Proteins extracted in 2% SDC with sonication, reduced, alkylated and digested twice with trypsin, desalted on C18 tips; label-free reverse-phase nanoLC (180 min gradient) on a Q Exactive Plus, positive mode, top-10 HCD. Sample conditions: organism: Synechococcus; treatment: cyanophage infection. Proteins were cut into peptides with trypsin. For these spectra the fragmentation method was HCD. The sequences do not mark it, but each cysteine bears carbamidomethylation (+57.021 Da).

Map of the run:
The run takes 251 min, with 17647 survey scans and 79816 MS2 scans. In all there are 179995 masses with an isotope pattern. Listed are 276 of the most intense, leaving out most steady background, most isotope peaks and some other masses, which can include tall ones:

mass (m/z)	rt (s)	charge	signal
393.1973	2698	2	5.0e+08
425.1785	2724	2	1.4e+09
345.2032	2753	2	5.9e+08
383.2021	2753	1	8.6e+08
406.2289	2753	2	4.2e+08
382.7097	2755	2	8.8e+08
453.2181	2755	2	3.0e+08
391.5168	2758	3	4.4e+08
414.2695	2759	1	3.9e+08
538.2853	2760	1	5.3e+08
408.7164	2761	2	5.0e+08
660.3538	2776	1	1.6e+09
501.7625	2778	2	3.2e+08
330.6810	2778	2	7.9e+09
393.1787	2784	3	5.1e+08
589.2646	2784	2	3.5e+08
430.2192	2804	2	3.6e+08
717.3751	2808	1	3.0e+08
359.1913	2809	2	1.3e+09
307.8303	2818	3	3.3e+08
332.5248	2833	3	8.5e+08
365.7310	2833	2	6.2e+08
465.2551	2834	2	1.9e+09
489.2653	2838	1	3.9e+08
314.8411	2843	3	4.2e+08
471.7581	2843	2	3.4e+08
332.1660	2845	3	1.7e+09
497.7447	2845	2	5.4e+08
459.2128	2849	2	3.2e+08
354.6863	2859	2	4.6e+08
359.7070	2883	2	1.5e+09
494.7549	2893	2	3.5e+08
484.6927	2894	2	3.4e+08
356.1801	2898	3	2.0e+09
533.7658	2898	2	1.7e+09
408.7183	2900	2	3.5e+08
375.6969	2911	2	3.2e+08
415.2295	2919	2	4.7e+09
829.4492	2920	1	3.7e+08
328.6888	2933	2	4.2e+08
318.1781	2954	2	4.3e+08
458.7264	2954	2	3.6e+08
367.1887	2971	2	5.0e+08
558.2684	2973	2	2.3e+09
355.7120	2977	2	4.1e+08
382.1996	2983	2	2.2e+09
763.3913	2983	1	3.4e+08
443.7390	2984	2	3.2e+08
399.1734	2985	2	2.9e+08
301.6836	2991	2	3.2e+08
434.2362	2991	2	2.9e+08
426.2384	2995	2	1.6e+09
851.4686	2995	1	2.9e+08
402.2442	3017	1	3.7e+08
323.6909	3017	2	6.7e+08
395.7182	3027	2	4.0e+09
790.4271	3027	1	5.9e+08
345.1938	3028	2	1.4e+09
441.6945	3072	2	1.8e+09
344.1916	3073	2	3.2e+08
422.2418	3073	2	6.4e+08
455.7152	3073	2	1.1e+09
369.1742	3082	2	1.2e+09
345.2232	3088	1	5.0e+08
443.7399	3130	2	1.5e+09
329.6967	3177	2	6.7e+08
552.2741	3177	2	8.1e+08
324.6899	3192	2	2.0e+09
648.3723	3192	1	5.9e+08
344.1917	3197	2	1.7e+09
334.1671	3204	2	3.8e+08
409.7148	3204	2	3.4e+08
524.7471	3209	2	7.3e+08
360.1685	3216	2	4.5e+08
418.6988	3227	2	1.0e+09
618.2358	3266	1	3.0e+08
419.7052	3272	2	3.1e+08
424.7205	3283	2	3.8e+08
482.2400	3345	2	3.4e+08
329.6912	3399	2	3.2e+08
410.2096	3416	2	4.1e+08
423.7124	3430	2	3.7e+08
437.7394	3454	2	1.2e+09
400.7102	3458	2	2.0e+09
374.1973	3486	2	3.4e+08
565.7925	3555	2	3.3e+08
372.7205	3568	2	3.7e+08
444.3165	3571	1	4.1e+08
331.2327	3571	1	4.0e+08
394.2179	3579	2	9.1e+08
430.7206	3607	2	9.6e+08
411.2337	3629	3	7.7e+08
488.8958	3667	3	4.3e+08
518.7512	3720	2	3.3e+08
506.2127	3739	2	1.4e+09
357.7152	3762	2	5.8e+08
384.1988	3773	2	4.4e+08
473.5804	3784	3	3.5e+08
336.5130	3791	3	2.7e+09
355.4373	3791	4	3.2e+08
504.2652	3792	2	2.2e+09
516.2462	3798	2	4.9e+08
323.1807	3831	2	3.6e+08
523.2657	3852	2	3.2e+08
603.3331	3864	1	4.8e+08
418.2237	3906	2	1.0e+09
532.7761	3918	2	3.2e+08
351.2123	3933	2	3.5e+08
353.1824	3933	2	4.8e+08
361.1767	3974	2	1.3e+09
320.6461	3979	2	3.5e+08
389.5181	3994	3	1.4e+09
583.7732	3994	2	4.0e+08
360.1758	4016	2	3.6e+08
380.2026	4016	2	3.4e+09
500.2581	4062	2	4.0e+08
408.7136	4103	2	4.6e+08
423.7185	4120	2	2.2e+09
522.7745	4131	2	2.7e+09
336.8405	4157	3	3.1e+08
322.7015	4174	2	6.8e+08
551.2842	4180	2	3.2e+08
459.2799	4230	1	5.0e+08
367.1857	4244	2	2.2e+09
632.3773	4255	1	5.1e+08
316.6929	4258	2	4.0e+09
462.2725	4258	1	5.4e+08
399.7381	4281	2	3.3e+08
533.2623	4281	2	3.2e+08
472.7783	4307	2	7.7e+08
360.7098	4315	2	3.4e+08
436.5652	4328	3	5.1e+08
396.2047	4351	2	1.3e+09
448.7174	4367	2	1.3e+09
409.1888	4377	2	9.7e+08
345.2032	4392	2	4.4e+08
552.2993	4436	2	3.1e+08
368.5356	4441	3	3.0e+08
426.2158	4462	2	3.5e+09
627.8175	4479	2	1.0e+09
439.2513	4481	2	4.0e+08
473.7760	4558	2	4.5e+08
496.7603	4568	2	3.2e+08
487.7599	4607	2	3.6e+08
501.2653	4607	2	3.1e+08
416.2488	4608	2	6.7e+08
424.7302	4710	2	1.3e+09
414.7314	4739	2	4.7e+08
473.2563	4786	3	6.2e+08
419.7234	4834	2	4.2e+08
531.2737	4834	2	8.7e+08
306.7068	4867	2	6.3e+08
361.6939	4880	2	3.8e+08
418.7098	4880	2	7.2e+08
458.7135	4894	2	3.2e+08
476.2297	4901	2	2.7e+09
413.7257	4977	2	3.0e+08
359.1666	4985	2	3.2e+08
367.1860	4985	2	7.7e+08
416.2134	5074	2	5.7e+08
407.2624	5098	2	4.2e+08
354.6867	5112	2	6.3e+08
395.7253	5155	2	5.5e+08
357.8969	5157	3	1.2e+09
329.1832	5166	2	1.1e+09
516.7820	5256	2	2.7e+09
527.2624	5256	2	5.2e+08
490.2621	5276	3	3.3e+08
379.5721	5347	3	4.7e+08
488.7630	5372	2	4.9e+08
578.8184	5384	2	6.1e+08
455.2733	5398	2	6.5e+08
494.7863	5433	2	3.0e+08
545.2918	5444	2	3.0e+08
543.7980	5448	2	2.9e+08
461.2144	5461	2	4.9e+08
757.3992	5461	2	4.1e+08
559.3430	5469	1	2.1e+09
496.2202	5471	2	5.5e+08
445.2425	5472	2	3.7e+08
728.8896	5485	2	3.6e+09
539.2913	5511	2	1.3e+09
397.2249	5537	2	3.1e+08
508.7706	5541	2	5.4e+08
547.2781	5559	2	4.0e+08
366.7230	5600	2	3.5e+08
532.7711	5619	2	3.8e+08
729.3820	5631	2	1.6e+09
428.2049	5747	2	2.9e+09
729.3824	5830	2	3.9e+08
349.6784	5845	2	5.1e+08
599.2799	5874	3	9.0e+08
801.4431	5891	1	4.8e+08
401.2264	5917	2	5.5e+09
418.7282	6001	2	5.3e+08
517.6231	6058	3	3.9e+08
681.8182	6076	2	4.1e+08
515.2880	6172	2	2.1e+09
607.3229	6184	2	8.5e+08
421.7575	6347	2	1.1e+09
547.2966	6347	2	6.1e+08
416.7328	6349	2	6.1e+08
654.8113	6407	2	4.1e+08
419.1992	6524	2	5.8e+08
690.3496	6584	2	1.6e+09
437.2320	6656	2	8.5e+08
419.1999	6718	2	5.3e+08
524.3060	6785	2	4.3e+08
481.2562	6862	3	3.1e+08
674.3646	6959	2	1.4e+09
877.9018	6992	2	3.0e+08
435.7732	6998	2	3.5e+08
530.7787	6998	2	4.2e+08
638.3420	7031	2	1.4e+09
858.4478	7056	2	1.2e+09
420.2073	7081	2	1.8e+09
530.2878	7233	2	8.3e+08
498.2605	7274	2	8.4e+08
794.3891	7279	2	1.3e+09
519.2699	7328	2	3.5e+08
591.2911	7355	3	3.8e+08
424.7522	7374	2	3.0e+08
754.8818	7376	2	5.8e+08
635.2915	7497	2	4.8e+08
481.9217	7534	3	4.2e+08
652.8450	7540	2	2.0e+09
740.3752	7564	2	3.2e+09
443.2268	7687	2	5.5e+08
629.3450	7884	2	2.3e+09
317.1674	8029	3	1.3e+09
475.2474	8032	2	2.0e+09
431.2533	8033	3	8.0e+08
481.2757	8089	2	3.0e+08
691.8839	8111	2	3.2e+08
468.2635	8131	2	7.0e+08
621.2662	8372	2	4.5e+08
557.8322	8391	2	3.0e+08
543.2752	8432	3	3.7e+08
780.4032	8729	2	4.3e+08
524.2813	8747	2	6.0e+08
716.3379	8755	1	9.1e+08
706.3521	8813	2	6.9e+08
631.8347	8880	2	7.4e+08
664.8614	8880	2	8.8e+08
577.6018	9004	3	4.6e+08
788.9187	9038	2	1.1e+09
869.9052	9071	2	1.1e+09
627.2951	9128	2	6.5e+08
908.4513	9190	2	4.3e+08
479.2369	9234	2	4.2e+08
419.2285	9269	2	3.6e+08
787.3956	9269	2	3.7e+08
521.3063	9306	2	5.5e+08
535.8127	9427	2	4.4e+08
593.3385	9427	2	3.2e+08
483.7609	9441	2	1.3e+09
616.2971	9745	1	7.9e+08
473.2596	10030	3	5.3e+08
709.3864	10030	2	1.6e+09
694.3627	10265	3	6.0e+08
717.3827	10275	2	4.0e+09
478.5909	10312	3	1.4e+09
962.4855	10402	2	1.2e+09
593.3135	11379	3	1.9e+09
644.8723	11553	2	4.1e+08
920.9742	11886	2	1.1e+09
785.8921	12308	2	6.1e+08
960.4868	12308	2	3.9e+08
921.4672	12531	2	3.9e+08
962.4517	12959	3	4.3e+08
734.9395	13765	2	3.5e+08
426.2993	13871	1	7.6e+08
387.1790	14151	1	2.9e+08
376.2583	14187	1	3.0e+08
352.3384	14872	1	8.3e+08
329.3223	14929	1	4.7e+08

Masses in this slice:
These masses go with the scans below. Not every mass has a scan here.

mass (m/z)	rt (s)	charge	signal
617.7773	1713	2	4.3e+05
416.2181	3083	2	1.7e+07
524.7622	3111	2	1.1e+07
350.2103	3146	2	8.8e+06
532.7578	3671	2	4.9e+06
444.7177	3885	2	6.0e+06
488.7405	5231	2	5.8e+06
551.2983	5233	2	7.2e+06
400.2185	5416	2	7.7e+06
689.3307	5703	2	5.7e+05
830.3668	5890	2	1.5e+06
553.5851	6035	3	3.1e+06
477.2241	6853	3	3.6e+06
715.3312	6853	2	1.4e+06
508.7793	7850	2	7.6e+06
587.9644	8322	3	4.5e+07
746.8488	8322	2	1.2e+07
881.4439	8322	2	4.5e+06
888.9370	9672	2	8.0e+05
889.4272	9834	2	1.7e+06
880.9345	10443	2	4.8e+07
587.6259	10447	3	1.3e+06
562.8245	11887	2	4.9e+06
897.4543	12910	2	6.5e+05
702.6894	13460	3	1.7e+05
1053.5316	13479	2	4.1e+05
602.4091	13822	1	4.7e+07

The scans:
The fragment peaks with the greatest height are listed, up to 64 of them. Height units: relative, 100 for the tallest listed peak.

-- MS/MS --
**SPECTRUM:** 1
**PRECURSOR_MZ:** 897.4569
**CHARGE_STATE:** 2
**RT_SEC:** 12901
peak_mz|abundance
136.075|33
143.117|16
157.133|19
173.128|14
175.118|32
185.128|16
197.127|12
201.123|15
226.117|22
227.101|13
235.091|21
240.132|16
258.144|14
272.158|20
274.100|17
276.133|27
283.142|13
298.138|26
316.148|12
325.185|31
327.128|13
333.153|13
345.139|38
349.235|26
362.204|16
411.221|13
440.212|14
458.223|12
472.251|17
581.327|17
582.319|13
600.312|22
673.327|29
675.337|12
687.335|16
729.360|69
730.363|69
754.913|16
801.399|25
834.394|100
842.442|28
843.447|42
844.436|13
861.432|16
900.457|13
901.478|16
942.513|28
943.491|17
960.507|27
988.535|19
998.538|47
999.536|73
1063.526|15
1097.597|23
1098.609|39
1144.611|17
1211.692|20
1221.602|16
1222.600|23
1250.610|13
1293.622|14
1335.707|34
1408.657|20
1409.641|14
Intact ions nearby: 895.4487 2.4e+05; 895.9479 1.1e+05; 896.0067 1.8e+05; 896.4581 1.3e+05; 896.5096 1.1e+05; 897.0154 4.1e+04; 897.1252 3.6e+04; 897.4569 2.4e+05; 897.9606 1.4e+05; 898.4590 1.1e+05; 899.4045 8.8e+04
Possible peptides:
- GSLFLSQQVPQVFQSE (tentative, 55%)
Fragment assignments: 235.091 = y2; 240.132 = b3-H2O; 258.144 = b3; 325.185 = QVP internal; 345.139 = y3-H2O; 472.251 = PQVF internal; 600.312 = PQVFQ internal; 834.394 = y7; 861.432 = b8; 960.507 = b9

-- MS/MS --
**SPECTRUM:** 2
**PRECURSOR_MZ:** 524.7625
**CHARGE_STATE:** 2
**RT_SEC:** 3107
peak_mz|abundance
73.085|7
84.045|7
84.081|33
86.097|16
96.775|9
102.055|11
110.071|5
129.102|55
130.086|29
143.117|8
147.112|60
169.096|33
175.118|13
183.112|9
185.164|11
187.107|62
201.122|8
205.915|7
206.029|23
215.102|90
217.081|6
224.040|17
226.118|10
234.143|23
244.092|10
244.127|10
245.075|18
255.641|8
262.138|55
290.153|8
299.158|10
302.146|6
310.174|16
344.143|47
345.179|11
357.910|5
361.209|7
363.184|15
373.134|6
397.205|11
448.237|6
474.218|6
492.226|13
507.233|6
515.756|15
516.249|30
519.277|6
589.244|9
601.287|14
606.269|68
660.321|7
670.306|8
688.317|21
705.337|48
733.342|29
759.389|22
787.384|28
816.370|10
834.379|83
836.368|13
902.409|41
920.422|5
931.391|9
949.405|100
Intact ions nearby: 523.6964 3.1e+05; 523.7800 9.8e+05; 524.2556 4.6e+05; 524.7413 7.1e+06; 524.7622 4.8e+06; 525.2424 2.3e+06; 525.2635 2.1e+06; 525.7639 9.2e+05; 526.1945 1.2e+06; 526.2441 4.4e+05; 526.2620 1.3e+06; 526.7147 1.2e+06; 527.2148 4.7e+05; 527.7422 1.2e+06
Possible peptides:
- RGNLCSVDK (firm, 99%)
Fragment assignments: 84.081 = imm. K-NH3; 86.097 = imm. L/I; 129.102 = y1-H2O; 130.086 = y1-NH3; 147.112 = y1; 244.127 = y2-H2O; 262.138 = y2; 361.209 = y3; 448.237 = y4; 515.756 = prec-H2O^2; 516.249 = prec-NH3^2; 601.287 = b5; 660.321 = a6; 670.306 = b6-H2O; 688.317 = b6; 759.389 = a7; 787.384 = b7; 902.409 = b8
Probable second peptide in the scan: VDEVNEESK (2+, m/z 524.74): 215.102 = b2; 234.143 = y2; 344.143 = b3; 363.184 = y3; 492.226 = y4; 606.269 = y5; 705.337 = y6; 834.379 = y7; 949.405 = y8

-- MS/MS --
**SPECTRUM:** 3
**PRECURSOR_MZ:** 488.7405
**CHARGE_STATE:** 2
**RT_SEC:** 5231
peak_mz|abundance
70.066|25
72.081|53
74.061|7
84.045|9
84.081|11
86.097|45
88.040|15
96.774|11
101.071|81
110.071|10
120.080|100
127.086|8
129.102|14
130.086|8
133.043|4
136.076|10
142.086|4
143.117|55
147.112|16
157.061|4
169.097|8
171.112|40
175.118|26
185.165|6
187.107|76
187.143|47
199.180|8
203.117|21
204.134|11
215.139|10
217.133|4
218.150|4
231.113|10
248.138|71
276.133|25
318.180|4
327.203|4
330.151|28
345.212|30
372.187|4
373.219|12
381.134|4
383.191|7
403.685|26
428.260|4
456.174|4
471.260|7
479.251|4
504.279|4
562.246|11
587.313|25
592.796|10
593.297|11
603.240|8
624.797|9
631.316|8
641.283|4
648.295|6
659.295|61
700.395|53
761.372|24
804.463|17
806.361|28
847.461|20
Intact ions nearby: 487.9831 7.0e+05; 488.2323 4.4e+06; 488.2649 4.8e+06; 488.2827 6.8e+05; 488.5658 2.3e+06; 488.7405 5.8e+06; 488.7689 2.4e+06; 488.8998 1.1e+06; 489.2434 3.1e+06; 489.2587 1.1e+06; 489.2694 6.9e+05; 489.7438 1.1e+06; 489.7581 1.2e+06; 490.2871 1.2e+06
Possible peptides:
- AVFPNEDGK (firm, 98%)
Fragment assignments: 70.066 = imm. P; 72.081 = imm. V; 84.045 = imm. E-H2O; 84.081 = imm. K-NH3; 88.040 = imm. D; 120.080 = imm. F; 129.102 = y1-H2O; 130.086 = y1-NH3; 143.117 = a2; 147.112 = y1; 171.112 = b2; 187.107 = y2-NH3; 204.134 = y2; 318.180 = b3; 330.151 = y6^2; 403.685 = y7^2; 562.246 = y5; 641.283 = b6-NH3; 659.295 = y6; 806.361 = y7

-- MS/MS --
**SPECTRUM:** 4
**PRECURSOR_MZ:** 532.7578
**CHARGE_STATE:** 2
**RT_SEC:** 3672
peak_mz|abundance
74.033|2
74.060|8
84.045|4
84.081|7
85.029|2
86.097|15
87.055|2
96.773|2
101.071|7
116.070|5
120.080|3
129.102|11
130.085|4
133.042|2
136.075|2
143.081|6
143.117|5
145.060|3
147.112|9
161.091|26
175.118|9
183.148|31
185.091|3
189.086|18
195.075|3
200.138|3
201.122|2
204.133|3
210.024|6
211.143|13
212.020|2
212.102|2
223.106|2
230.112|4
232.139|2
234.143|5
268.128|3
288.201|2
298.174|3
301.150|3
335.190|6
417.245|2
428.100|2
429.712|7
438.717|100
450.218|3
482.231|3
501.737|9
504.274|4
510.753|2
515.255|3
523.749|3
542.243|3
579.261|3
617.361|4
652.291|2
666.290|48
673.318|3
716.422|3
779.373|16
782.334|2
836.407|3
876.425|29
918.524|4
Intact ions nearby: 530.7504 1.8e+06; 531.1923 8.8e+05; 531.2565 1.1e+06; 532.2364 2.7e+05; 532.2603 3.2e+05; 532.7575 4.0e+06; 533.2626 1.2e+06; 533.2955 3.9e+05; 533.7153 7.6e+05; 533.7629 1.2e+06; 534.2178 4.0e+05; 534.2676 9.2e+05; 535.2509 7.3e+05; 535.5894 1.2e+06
Possible peptides:
- TSPISEDTSK (firm, 99%)
Fragment assignments: 74.060 = a1; 84.045 = imm. E-H2O; 84.081 = imm. K-NH3; 86.097 = imm. L/I; 129.102 = y1-H2O; 130.085 = y1-NH3; 147.112 = y1; 161.091 = a2; 183.148 = PI-CO internal; 185.091 = SP internal; 189.086 = b2; 201.122 = IS internal; 211.143 = PI internal; 234.143 = y2; 268.128 = b3-H2O; 298.174 = SPI internal; 335.190 = y3; 429.712 = y8-H2O^2; 438.717 = y8^2; 450.218 = y4; 482.231 = y9^2; 523.749 = prec-H2O^2; 542.243 = PISED internal; 579.261 = y5; 666.290 = y6; 779.373 = y7; 876.425 = y8

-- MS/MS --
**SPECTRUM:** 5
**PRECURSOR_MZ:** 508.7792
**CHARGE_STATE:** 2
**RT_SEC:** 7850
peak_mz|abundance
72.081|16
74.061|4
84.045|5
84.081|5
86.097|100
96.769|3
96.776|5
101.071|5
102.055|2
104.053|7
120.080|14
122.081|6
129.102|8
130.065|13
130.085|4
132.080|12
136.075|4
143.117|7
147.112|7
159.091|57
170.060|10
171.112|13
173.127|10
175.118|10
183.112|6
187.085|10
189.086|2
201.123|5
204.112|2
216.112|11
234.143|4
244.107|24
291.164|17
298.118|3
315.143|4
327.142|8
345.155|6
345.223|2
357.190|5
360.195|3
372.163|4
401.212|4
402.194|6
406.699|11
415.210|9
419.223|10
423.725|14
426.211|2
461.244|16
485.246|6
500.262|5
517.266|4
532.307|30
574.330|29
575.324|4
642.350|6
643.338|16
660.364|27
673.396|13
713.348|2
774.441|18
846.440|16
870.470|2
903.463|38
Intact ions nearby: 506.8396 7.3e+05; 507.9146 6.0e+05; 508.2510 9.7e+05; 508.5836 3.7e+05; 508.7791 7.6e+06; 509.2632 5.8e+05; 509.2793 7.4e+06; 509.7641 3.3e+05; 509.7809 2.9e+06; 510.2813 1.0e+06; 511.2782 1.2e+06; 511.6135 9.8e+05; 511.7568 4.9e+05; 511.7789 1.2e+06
Possible peptides:
- LGWQLQGSK (firm, 99%)
Fragment assignments: 84.045 = imm. Q-NH3; 84.081 = imm. K-NH3; 86.097 = imm. L/I; 101.071 = imm. Q; 129.102 = y1-H2O; 130.085 = y1-NH3; 143.117 = a2; 147.112 = y1; 159.091 = imm. W; 171.112 = b2; 234.143 = y2; 291.164 = y3; 315.143 = WQ internal; 357.190 = b3; 372.163 = GWQ internal; 401.212 = y4-H2O; 402.194 = y4-NH3; 415.210 = y7-NH3^2; 419.223 = y4; 423.725 = y7^2; 485.246 = b4; 500.262 = prec-NH3^2; 532.307 = y5; 642.350 = y6-H2O; 643.338 = y6-NH3; 660.364 = y6; 846.440 = y7; 903.463 = y8
Probable second peptide in the scan: GWTVITANR (2+, m/z 509.28): 175.118 = y1; 244.107 = b2; 345.155 = b3; 360.195 = y3; 461.244 = y4; 574.330 = y5; 673.396 = y6; 774.441 = y7

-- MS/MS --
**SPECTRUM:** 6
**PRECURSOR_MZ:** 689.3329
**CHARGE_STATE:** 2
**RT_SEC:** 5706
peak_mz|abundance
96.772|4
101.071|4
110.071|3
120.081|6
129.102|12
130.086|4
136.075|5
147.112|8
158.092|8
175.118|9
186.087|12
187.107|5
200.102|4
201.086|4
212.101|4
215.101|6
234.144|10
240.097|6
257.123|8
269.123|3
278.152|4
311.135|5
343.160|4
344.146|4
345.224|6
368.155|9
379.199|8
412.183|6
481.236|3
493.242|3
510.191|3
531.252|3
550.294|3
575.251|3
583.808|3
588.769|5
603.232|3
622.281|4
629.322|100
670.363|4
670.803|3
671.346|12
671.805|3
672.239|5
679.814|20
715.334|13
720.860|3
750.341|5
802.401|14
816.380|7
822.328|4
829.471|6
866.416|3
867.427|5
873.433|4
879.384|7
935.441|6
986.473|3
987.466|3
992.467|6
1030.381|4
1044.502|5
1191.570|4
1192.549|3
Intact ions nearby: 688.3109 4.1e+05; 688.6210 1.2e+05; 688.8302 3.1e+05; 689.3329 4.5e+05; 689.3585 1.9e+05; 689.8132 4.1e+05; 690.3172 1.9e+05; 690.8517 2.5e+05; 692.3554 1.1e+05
Possible peptides:
- QGAQLEQEMQSK isolated at M+1 (good, 90%)
Fragment assignments: 101.071 = a1; 129.102 = y1-H2O; 130.086 = y1-NH3; 147.112 = y1; 158.092 = a2; 186.087 = b2; 234.144 = y2; 240.097 = b3-NH3; 257.123 = b3; 368.155 = b4-NH3; 481.236 = b5-NH3; 493.242 = y4; 622.281 = y5; 679.814 = prec-H2O^2; 750.341 = y6; 879.384 = y7; 992.467 = y8; 1191.570 = y10

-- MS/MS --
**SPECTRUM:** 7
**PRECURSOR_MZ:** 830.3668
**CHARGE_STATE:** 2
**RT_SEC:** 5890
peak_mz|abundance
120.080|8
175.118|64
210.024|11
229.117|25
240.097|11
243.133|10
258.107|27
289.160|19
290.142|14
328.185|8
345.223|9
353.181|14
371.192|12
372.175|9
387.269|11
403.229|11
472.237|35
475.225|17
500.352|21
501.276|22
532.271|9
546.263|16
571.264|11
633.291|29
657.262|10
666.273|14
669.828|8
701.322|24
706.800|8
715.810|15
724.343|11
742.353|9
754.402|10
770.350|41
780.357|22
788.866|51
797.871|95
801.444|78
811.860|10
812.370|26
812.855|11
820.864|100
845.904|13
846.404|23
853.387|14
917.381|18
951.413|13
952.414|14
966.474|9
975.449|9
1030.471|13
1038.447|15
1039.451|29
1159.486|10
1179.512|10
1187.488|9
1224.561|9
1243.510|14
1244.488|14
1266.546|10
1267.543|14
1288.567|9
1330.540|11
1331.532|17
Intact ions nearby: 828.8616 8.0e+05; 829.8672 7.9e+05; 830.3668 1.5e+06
Possible peptides:
- EQLEELM(ox)HSAGEGGR isolated at M+1 (good, 90%)
Fragment assignments: 175.118 = y1; 240.097 = b2-H2O; 258.107 = b2; 289.160 = y3; 353.181 = b3-H2O; 371.192 = b3; 372.175 = LEE internal; 475.225 = y5; 546.263 = y6; 633.291 = y7; 701.322 = y13^2; 724.343 = b6-H2O; 742.353 = b6; 770.350 = y8; 797.871 = prec-CH4SO^2; 820.864 = prec-H2O^2; 853.387 = y9-CH4SO; 917.381 = y9; 966.474 = y10-CH4SO; 1030.471 = y10; 1224.561 = y12-CH4SO; 1288.567 = y12

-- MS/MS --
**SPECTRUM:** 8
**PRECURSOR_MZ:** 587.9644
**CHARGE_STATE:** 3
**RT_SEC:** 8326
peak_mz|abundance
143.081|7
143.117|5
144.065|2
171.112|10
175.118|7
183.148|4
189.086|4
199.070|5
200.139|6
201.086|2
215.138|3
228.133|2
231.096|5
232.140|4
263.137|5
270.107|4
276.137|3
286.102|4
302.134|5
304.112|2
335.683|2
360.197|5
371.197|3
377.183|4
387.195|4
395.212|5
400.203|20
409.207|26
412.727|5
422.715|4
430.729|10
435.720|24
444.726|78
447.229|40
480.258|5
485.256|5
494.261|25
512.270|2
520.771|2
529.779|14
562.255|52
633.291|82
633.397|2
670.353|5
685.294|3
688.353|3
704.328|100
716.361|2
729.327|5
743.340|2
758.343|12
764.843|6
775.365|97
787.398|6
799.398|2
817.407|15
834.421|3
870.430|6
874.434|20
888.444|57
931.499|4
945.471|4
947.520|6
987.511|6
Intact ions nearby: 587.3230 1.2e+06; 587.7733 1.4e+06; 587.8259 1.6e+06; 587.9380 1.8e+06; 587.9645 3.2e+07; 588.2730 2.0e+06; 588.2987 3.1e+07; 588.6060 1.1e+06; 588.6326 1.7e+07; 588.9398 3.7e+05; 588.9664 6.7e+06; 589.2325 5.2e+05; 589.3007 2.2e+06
Possible peptides:
- M(ox)KTPLTEAVAAADSQGR (firm, 99%)
Fragment assignments: 143.081 = AA internal; 143.117 = AV-CO internal; 171.112 = AV internal; 175.118 = y1; 201.086 = EA internal; 215.138 = LT internal; 231.096 = TE internal; 232.140 = y2; 276.137 = b2; 302.134 = TEA internal; 335.683 = b6-H2O^2; 360.197 = y3; 377.183 = b3; 400.203 = b7-H2O^2; 409.207 = b7^2; 435.720 = b8-H2O^2; 444.726 = b8^2; 447.229 = y4; 485.256 = b9-H2O^2; 494.261 = b9^2; 512.270 = PLTEA internal; 520.771 = b10-H2O^2; 529.779 = b10^2; 562.255 = y5; 633.291 = y6; 670.353 = b6-H2O; 704.328 = y7; 758.343 = y8-NH3; 775.365 = y8; 799.398 = b7-H2O; 817.407 = b7; 870.430 = b8-H2O; 874.434 = y9; 888.444 = b8; 945.471 = y10; 987.511 = b9

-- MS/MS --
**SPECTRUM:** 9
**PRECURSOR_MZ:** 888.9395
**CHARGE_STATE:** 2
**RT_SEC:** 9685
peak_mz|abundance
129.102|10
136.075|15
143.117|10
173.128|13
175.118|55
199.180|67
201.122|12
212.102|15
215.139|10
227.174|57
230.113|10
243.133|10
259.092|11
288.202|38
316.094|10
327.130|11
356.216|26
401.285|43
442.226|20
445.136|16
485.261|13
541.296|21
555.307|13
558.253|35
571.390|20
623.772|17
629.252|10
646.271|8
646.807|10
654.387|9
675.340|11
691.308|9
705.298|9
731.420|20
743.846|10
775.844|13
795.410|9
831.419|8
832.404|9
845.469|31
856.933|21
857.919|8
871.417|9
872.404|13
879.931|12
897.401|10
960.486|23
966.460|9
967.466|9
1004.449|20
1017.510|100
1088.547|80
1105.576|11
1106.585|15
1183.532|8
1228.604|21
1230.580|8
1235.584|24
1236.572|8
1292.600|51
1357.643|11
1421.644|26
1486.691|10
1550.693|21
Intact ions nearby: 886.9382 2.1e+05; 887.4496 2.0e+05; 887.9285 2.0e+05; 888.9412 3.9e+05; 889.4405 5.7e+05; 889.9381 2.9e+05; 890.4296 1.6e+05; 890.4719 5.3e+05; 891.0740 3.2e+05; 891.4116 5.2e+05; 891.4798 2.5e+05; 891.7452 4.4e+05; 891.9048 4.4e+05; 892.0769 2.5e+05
Possible peptides:
- LLEEGM(ox)AGDNCGLLLR (good, 90%)
Fragment assignments: 175.118 = y1; 199.180 = a2; 215.139 = LE-CO internal; 227.174 = b2; 243.133 = LE internal; 259.092 = EE internal; 288.202 = y2; 356.216 = b3; 401.285 = y3; 485.261 = b4; 571.390 = y5; 646.807 = y12^2; 731.420 = y6; 743.846 = y14-CH4SO^2; 775.844 = y14^2; 845.469 = y7; 856.933 = prec-CH4SO^2; 879.931 = prec-H2O^2; 960.486 = y8; 1017.510 = y9; 1088.547 = y10; 1228.604 = y12-CH4SO; 1235.584 = y11; 1292.600 = y12; 1357.643 = y13-CH4SO; 1421.644 = y13; 1486.691 = y14-CH4SO; 1550.693 = y14

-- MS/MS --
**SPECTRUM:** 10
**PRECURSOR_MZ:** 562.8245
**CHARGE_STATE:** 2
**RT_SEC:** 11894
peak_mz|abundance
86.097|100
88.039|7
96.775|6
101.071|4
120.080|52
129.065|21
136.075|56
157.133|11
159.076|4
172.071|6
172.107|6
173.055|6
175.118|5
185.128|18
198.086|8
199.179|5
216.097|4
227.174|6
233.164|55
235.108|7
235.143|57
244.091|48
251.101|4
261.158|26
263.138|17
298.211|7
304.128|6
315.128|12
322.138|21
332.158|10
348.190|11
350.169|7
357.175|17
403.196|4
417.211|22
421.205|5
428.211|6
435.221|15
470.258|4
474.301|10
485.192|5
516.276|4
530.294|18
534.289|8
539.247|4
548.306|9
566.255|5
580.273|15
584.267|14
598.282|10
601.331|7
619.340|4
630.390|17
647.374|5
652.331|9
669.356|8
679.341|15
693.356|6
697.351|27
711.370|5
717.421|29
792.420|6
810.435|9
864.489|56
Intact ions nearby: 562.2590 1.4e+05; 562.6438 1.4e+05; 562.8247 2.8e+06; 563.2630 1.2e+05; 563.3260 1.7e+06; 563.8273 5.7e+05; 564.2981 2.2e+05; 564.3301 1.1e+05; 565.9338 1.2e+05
Possible peptides:
- FLFSGVLVSR (firm, 99%)
Fragment assignments: 86.097 = imm. L/I; 120.080 = imm. F; 175.118 = y1; 233.164 = a2; 261.158 = b2; 348.190 = LFS internal; 474.301 = y4; 630.390 = y6; 717.421 = y7; 864.489 = y8

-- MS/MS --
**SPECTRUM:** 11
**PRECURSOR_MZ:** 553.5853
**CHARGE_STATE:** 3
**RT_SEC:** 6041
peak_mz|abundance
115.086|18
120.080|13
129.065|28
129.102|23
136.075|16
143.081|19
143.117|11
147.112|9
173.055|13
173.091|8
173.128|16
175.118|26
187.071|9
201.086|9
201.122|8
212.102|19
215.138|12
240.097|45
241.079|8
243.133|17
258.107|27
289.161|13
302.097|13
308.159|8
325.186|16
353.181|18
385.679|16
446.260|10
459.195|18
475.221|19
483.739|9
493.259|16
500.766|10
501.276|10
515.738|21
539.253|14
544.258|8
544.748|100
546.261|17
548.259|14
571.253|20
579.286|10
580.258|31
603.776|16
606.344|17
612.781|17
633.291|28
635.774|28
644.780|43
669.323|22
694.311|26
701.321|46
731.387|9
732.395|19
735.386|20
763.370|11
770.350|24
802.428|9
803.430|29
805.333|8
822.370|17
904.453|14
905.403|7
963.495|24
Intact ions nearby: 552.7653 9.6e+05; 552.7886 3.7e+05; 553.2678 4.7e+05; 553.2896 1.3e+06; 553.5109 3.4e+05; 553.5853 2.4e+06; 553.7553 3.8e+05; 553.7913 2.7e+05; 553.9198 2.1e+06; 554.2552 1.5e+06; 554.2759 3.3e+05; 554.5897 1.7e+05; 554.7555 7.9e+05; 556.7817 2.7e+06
Possible peptides:
- EQLEELM(ox)HSAGEGGR (firm, 99%)
Fragment assignments: 175.118 = y1; 240.097 = b2-H2O; 241.079 = b2-NH3; 258.107 = b2; 289.161 = y3; 353.181 = b3-H2O; 385.679 = y8^2; 459.195 = y9^2; 475.221 = y5; 483.739 = y10-CH4SO^2; 515.738 = y10^2; 546.261 = y6; 548.259 = y11-CH4SO^2; 571.253 = y11-H2O^2; 580.258 = y11^2; 612.781 = y12-CH4SO^2; 633.291 = y7; 635.774 = y12-H2O^2; 644.780 = y12^2; 669.323 = y13-CH4SO^2; 701.321 = y13^2; 770.350 = y8

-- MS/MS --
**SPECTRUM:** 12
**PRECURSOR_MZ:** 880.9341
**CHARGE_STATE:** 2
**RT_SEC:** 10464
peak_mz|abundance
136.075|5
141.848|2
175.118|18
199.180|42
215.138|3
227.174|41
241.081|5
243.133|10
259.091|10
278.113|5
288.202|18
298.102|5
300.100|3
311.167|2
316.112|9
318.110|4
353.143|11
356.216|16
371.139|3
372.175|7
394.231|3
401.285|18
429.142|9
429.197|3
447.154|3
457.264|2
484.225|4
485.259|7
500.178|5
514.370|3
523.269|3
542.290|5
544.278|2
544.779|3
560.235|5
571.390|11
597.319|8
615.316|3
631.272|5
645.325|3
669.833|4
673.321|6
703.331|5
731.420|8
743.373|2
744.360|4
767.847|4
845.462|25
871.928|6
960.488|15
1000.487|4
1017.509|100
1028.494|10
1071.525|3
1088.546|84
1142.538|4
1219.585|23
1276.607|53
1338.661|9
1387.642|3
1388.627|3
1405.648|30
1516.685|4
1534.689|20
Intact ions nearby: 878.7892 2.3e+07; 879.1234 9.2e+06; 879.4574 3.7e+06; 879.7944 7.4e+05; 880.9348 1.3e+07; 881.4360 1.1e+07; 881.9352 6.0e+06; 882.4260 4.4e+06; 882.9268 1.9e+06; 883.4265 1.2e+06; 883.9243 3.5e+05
Relative to scan 9, this peptide measures about 16.01 Da lighter. Shared peaks include scan 9's y2, y3, y5, y6, y7, y8, y9 and y10. Moved by the same mass, divided by the ion's charge: scan 9's y11 to 1219.585, y12 to 1276.607, y13 to 1405.648, y14 to 1534.689, y14^2 to 767.847.
Possible peptides:
- LLEEGMAGDNCGLLLR (firm, 99%)
Fragment assignments: 175.118 = y1; 199.180 = a2; 215.138 = LE-CO internal; 227.174 = b2; 241.081 = EE-H2O internal; 243.133 = LE internal; 259.091 = EE internal; 288.202 = y2; 298.102 = EEG-H2O internal; 300.100 = EGM-H2O internal; 316.112 = EEG internal; 318.110 = EGM internal; 356.216 = b3; 372.175 = LEE internal; 401.285 = y3; 429.197 = LEEG internal; 447.154 = EEGM internal; 457.264 = a4; 485.259 = b4; 514.370 = y4; 544.779 = y10^2; 571.390 = y5; 645.325 = a6; 673.321 = b6; 703.331 = y13^2; 731.420 = y6; 744.360 = b7; 767.847 = y14^2; 845.462 = y7; 871.928 = prec-H2O^2; 960.488 = y8; 1000.487 = y9-NH3; 1017.509 = y9; 1071.525 = y10-NH3; 1088.546 = y10; 1219.585 = y11; 1276.607 = y12; 1387.642 = y13-H2O; 1388.627 = y13-NH3; 1405.648 = y13; 1516.685 = y14-H2O; 1534.689 = y14

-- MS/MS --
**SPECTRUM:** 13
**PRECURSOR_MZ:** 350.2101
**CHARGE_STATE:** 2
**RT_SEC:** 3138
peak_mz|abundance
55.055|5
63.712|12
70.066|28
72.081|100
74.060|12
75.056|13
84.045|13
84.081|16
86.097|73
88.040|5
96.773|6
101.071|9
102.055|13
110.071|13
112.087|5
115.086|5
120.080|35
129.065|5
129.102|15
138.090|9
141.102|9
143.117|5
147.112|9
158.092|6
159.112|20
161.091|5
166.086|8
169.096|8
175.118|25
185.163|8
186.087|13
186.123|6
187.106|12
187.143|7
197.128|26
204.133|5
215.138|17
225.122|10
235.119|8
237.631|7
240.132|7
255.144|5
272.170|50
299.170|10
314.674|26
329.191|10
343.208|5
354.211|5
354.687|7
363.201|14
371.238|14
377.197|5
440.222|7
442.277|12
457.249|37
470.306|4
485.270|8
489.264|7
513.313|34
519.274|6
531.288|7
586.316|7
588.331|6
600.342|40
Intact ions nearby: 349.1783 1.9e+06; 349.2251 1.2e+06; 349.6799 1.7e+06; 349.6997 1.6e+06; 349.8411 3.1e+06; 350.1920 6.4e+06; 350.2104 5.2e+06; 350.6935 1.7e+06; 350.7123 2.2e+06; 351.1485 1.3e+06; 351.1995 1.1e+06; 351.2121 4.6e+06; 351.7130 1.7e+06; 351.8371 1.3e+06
Possible peptides:
- VSAAPVR (firm, 98%)
Fragment assignments: 70.066 = imm. P; 72.081 = imm. V; 112.087 = imm. R-NH3; 158.092 = y1-NH3; 159.112 = a2; 169.096 = b2-H2O; 175.118 = y1; 187.106 = b2; 240.132 = b3-H2O; 354.211 = y3-NH3; 371.238 = y3; 442.277 = y4; 513.313 = y5; 600.342 = y6

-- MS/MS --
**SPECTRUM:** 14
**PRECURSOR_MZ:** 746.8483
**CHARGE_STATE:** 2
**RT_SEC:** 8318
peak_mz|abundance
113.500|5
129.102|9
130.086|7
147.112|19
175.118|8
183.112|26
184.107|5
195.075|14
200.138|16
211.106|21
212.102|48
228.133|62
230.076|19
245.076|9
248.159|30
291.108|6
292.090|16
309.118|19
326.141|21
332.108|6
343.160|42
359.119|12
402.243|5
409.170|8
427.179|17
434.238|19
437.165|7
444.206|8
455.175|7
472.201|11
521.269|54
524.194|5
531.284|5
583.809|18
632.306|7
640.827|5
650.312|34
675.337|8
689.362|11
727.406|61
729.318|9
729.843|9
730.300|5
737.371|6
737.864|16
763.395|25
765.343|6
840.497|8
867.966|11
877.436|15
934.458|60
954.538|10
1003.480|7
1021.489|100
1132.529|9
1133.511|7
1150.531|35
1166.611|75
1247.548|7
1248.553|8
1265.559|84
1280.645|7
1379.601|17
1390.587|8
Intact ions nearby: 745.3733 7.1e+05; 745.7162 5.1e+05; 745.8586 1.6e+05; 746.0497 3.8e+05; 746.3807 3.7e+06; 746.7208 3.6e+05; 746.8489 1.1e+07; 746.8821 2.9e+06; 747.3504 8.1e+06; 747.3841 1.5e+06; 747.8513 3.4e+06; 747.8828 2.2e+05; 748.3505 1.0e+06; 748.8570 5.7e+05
Possible peptides:
- LNDESGNLESWTK (firm, 99%)
Fragment assignments: 129.102 = y1-H2O; 130.086 = y1-NH3; 147.112 = y1; 200.138 = a2; 211.106 = b2-NH3; 228.133 = b2; 230.076 = ND internal; 245.076 = DE internal; 248.159 = y2; 332.108 = DES internal; 343.160 = b3; 359.119 = NDE internal; 434.238 = y3; 444.206 = a4; 455.175 = b4-NH3; 472.201 = b4; 521.269 = y4; 632.306 = y5-H2O; 650.312 = y5; 730.300 = b7; 763.395 = y6; 877.436 = y7; 934.458 = y8; 1003.480 = y9-H2O; 1021.489 = y9; 1132.529 = y10-H2O; 1133.511 = y10-NH3; 1150.531 = y10; 1247.548 = y11-H2O; 1248.553 = y11-H2O M+1; 1265.559 = y11; 1379.601 = y12

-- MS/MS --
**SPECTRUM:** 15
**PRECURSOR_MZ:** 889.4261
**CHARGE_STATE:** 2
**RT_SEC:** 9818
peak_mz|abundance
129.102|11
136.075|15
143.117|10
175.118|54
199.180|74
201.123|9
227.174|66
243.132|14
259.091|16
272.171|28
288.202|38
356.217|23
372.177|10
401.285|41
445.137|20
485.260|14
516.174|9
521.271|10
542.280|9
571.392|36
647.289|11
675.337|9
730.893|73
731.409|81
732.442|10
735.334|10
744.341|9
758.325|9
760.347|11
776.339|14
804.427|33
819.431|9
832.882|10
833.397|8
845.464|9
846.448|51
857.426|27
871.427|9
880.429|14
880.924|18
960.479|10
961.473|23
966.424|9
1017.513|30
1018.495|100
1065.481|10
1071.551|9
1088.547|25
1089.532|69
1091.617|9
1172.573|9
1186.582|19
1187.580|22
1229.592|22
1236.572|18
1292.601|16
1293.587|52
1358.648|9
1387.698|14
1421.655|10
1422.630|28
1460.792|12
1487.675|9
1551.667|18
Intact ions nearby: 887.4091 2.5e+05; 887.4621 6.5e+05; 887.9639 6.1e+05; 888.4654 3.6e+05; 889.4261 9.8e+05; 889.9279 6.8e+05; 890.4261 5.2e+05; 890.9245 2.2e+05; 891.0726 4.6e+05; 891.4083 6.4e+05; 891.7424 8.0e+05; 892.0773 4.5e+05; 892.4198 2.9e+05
Compared with scan 9, this peptide measures about 0.97 Da heavier. The peaks in common include scan 9's b2, b3, b4, y1, y2, y3 and y5. Shifted by that mass: that scan's y7 to 846.448, y8 to 961.473, y9 to 1018.495, y10 to 1089.532, y11 to 1236.572.
Possible peptides:
- LLEEGM(ox)AGDN(deam)CGLLLR (firm, 99%)
Fragment assignments: 175.118 = y1; 199.180 = a2; 227.174 = b2; 243.132 = LE internal; 259.091 = EE internal; 288.202 = y2; 356.217 = b3; 372.177 = LEE internal; 401.285 = y3; 485.260 = b4; 542.280 = b5; 571.392 = y5; 744.341 = y14-CH4SO^2; 760.347 = b7; 776.339 = y14^2; 832.882 = y15^2; 846.448 = y7; 857.426 = prec-CH4SO^2; 961.473 = y8; 1018.495 = y9; 1089.532 = y10; 1172.573 = y11-CH4SO; 1229.592 = y12-CH4SO; 1236.572 = y11; 1293.587 = y12; 1422.630 = y13; 1487.675 = y14-CH4SO; 1551.667 = y14

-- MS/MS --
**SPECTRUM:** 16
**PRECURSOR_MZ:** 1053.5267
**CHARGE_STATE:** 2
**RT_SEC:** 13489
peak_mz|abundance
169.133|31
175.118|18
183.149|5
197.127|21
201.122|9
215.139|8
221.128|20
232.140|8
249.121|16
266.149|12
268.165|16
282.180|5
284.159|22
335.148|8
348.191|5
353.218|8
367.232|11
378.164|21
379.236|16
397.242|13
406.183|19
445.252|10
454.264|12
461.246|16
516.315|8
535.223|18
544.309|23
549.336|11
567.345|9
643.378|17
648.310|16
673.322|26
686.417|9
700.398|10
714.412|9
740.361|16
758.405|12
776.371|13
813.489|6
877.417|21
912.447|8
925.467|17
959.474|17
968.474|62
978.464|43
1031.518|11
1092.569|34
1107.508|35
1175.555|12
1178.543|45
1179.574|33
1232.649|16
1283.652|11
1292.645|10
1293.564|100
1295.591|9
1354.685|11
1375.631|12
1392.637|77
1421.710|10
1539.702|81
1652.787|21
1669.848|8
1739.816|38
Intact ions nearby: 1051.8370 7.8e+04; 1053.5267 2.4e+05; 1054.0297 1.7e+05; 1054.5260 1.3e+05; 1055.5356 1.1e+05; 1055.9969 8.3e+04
Possible peptides:
- GIPVSLFVDAETTQLEACR (firm, 99%)
Fragment assignments: 169.133 = PV-CO internal; 175.118 = y1; 197.127 = PV internal; 201.122 = SL internal; 266.149 = PVS-H2O internal; 268.165 = b3; 284.159 = PVS internal; 335.148 = y2; 348.191 = SLF internal; 367.232 = b4; 397.242 = IPVS internal; 406.183 = y3; 454.264 = b5; 535.223 = y4; 544.309 = PVSLF internal; 549.336 = b6-H2O; 567.345 = b6; 643.378 = PVSLFV internal; 648.310 = y5; 686.417 = a7; 714.412 = b7; 776.371 = y6; 813.489 = b8; 877.417 = y7; 959.474 = y17-H2O^2; 968.474 = y17^2; 978.464 = y8; 1107.508 = y9; 1178.543 = y10; 1293.564 = y11; 1392.637 = y12; 1539.702 = y13; 1652.787 = y14; 1739.816 = y15

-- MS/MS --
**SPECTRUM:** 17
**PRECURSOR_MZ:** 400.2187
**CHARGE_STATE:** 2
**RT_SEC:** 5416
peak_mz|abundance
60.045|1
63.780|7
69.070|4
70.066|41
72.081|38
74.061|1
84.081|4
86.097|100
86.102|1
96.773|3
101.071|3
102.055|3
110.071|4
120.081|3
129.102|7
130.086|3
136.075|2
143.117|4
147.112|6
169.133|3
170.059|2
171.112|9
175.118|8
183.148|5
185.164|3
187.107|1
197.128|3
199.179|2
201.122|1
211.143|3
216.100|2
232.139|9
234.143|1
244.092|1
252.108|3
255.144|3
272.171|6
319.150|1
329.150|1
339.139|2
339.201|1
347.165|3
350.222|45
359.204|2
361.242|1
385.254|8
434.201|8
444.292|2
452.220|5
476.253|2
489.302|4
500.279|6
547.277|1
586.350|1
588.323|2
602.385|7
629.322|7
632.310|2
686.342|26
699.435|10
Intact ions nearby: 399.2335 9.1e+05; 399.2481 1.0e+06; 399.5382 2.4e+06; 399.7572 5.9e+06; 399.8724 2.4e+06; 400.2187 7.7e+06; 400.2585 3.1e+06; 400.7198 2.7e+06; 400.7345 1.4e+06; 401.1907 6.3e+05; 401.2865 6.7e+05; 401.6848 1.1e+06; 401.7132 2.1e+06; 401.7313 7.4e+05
Possible peptides:
- IGEDLPR (firm, 99%)
Fragment assignments: 70.066 = imm. P; 86.097 = imm. L/I; 102.055 = imm. E; 143.117 = a2; 171.112 = b2; 175.118 = y1; 183.148 = LP-CO internal; 211.143 = LP internal; 255.144 = y2-NH3; 272.171 = y2; 385.254 = y3; 500.279 = y4; 629.322 = y5; 686.342 = y6
Probable second peptide in the scan: VPLQTLK (2+, m/z 399.76): 147.112 = y1; 197.128 = b2; 361.242 = y3; 489.302 = y4; 602.385 = y5; 699.435 = y6

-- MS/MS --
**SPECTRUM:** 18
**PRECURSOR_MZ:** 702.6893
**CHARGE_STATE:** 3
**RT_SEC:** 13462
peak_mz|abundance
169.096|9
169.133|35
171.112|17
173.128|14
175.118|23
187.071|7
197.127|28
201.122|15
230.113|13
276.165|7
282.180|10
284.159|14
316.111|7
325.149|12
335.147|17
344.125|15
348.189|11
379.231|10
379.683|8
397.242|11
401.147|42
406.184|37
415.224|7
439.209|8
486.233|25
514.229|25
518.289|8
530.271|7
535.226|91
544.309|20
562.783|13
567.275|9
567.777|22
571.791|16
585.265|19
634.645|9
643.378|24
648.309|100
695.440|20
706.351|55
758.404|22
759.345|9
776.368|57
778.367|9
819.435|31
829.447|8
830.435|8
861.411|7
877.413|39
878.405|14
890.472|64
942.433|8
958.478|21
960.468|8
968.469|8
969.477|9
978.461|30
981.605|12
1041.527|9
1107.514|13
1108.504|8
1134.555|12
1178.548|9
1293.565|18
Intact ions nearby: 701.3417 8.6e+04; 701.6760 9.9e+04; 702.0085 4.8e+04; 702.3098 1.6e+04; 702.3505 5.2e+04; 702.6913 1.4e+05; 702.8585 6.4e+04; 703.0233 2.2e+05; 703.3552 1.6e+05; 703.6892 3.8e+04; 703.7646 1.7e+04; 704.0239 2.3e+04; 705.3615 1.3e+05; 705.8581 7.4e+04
Same neutral mass as scan 16, in a different charge state and at about the same time. Shared peaks include scan 16's y4, y5, y6, y7, y8, y10, y11 and y17^2.
Possible peptides:
- GIPVSLFVDAETTQLEACR (firm, 99%)
Fragment assignments: 171.112 = b2; 175.118 = y1; 284.159 = PVS internal; 316.111 = DAE internal; 335.147 = y2; 348.189 = SLF internal; 379.683 = y6-H2O^2; 397.242 = IPVS internal; 406.184 = y3; 439.209 = y7^2; 535.226 = y4; 544.309 = PVSLF internal; 643.378 = PVSLFV internal; 648.309 = y5; 759.345 = y6-NH3; 776.368 = y6; 861.411 = y15-H2O^2; 877.413 = y7; 968.469 = y17^2; 978.461 = y8; 1178.548 = y10; 1293.565 = y11

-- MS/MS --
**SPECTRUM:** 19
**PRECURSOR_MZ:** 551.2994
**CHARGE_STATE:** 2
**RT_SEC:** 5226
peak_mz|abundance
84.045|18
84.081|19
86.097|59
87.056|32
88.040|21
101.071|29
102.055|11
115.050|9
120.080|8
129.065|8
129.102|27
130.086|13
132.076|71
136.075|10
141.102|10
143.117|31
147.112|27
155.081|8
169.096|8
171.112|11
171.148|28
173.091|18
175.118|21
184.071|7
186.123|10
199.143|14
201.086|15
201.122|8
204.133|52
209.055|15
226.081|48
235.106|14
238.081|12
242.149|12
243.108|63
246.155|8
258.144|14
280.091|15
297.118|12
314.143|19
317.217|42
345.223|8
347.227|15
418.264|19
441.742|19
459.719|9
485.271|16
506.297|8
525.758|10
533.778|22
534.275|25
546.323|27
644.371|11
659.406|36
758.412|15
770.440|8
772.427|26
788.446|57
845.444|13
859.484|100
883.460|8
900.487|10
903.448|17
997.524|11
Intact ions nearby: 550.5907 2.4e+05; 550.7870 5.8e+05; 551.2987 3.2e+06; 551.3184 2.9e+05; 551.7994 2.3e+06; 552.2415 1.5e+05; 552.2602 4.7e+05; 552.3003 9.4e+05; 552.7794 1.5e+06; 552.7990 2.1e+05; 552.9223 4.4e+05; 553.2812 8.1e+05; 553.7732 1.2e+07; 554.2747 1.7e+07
Possible peptides:
- NQAEIQASIK (firm, 99%)
Fragment assignments: 84.045 = imm. E-H2O; 84.081 = imm. K-NH3; 86.097 = imm. L/I; 87.056 = a1; 101.071 = imm. Q; 102.055 = imm. E; 129.102 = y1-H2O; 130.086 = y1-NH3; 147.112 = y1; 173.091 = AE-CO internal; 201.086 = AE internal; 201.122 = SI internal; 226.081 = b2-NH3; 242.149 = IQ internal; 243.108 = b2; 297.118 = b3-NH3; 314.143 = b3; 347.227 = y3; 418.264 = y4; 485.271 = y9-H2O^2; 546.323 = y5; 659.406 = y6; 770.440 = y7-H2O; 788.446 = y7; 859.484 = y8

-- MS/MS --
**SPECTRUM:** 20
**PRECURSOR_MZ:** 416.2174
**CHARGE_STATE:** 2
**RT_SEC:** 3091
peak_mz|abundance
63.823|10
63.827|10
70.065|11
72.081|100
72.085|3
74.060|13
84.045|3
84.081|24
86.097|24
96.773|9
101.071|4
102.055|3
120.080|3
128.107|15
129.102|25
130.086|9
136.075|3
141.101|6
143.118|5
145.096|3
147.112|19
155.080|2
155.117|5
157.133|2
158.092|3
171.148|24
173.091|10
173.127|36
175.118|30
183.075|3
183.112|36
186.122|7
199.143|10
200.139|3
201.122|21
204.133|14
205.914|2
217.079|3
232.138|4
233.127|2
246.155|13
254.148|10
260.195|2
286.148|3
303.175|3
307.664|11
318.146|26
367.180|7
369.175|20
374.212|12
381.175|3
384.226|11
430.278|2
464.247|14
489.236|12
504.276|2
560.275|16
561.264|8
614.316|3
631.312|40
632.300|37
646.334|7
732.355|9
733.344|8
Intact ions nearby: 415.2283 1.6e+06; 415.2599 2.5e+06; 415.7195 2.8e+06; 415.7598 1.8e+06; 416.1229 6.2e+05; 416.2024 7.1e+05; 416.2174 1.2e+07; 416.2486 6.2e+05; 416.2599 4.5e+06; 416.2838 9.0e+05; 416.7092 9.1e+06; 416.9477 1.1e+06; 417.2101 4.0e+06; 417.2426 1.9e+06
Possible peptides:
- VTAADAAGR (firm, 99%)
Fragment assignments: 72.081 = imm. V; 74.060 = imm. T; 145.096 = TA-CO internal; 155.080 = TA-H2O internal; 158.092 = y1-NH3; 173.091 = TA internal; 173.127 = a2; 175.118 = y1; 183.112 = b2-H2O; 201.122 = b2; 232.138 = y2; 254.148 = b3-H2O; 286.148 = y3-NH3; 303.175 = y3; 374.212 = y4; 489.236 = y5; 560.275 = y6; 631.312 = y7; 732.355 = y8

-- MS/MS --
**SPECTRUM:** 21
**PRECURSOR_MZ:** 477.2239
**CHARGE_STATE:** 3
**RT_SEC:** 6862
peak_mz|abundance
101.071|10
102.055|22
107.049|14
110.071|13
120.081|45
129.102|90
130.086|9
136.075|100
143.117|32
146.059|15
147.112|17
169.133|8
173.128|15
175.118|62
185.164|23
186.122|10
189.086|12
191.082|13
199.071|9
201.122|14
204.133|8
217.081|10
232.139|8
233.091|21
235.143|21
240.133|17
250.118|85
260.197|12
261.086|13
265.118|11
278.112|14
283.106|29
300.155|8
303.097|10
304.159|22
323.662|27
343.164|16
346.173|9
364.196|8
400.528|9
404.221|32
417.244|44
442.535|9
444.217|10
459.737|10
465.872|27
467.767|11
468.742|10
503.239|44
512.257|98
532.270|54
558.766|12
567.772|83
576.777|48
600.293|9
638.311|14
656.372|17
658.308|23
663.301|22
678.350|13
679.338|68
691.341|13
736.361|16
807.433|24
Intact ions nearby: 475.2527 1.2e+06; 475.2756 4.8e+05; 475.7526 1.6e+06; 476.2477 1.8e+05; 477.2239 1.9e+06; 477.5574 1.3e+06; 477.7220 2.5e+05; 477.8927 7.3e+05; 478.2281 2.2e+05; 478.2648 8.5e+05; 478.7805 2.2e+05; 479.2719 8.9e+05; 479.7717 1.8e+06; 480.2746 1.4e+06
Possible peptides:
- NYESEKFDIER (firm, 99%)
Fragment assignments: 102.055 = imm. E; 120.081 = imm. F; 136.075 = imm. Y; 175.118 = y1; 189.086 = ES-CO internal; 199.071 = ES-H2O internal; 217.081 = ES internal; 250.118 = a2; 261.086 = b2-NH3; 278.112 = b2; 304.159 = y2; 404.221 = y6^2; 417.244 = y3; 459.737 = y7-H2O^2; 468.742 = y7^2; 512.257 = y8^2; 532.270 = y4; 567.772 = y9-H2O^2; 576.777 = y9^2; 658.308 = y10^2; 679.338 = y5; 807.433 = y6

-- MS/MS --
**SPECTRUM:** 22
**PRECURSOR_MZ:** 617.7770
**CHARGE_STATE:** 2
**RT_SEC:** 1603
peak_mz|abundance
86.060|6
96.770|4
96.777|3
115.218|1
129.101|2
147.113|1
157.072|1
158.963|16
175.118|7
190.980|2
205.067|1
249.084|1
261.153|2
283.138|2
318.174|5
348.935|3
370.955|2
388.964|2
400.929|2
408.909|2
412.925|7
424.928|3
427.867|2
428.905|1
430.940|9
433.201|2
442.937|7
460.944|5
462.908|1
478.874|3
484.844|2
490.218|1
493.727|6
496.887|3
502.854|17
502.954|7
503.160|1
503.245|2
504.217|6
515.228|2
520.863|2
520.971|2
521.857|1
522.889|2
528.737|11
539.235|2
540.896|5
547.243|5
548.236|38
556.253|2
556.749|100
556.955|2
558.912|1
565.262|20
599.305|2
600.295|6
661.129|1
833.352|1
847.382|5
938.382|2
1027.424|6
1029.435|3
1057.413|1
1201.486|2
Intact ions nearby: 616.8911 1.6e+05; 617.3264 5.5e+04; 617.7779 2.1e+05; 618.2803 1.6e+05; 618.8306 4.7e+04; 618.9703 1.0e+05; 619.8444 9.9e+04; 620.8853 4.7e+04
Possible peptides: not identified

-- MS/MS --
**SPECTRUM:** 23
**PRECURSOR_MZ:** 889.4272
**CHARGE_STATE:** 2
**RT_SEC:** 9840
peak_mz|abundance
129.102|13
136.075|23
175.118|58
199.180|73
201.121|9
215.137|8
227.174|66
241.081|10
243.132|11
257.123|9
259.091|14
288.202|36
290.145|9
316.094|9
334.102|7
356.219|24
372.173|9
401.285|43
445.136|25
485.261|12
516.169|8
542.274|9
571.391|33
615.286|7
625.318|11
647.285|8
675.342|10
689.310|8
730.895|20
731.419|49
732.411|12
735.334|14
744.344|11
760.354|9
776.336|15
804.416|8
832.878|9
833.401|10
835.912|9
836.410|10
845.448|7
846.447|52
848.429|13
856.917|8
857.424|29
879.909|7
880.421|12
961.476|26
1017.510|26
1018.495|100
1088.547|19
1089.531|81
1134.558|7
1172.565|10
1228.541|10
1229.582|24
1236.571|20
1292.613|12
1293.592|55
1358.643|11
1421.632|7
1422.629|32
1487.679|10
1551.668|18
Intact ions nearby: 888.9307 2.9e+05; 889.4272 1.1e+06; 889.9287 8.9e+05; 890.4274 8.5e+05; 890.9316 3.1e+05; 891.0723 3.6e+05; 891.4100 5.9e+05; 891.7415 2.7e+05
The same precursor as scan 15 and at about the same time. Recurring here: scan 15's y9, y10, y11, y12, y13, y14, y14^2 and y15^2.
Possible peptides:
- LLEEGM(ox)AGDN(deam)CGLLLR (firm, 99%)
Fragment assignments: 175.118 = y1; 199.180 = a2; 215.137 = LE-CO internal; 227.174 = b2; 241.081 = EE-H2O internal; 243.132 = LE internal; 259.091 = EE internal; 288.202 = y2; 356.219 = b3; 372.173 = LEE internal; 401.285 = y3; 485.261 = b4; 542.274 = b5; 571.391 = y5; 625.318 = b6-CH4SO; 689.310 = b6; 731.419 = y6; 744.344 = y14-CH4SO^2; 760.354 = b7; 776.336 = y14^2; 832.878 = y15^2; 846.447 = y7; 857.424 = prec-CH4SO^2; 880.421 = prec-H2O^2; 961.476 = y8; 1018.495 = y9; 1089.531 = y10; 1172.565 = y11-CH4SO; 1229.582 = y12-CH4SO; 1236.571 = y11; 1293.592 = y12; 1422.629 = y13; 1487.679 = y14-CH4SO; 1551.668 = y14

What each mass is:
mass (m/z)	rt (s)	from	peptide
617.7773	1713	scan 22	not assigned
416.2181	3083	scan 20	VTAADAAGR
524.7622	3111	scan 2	RGNLCSVDK
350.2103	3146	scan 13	VSAAPVR
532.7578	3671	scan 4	TSPISEDTSK
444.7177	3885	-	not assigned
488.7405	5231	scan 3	AVFPNEDGK
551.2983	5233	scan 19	NQAEIQASIK
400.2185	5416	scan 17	IGEDLPR
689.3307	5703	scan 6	QGAQLEQEMQSK isolated at M+1
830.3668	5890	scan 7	EQLEELM(ox)HSAGEGGR isolated at M+1
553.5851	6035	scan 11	EQLEELM(ox)HSAGEGGR
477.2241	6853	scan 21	NYESEKFDIER
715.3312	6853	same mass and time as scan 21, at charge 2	NYESEKFDIER
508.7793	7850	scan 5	LGWQLQGSK
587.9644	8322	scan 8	M(ox)KTPLTEAVAAADSQGR
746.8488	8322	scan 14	LNDESGNLESWTK
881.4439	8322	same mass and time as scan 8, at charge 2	M(ox)KTPLTEAVAAADSQGR
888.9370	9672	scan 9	LLEEGM(ox)AGDNCGLLLR
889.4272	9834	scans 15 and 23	LLEEGM(ox)AGDN(deam)CGLLLR
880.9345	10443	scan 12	LLEEGMAGDNCGLLLR
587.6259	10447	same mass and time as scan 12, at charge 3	LLEEGMAGDNCGLLLR
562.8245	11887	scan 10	FLFSGVLVSR
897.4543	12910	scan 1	GSLFLSQQVPQVFQSE (uncertain)
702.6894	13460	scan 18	GIPVSLFVDAETTQLEACR
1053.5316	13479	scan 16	GIPVSLFVDAETTQLEACR
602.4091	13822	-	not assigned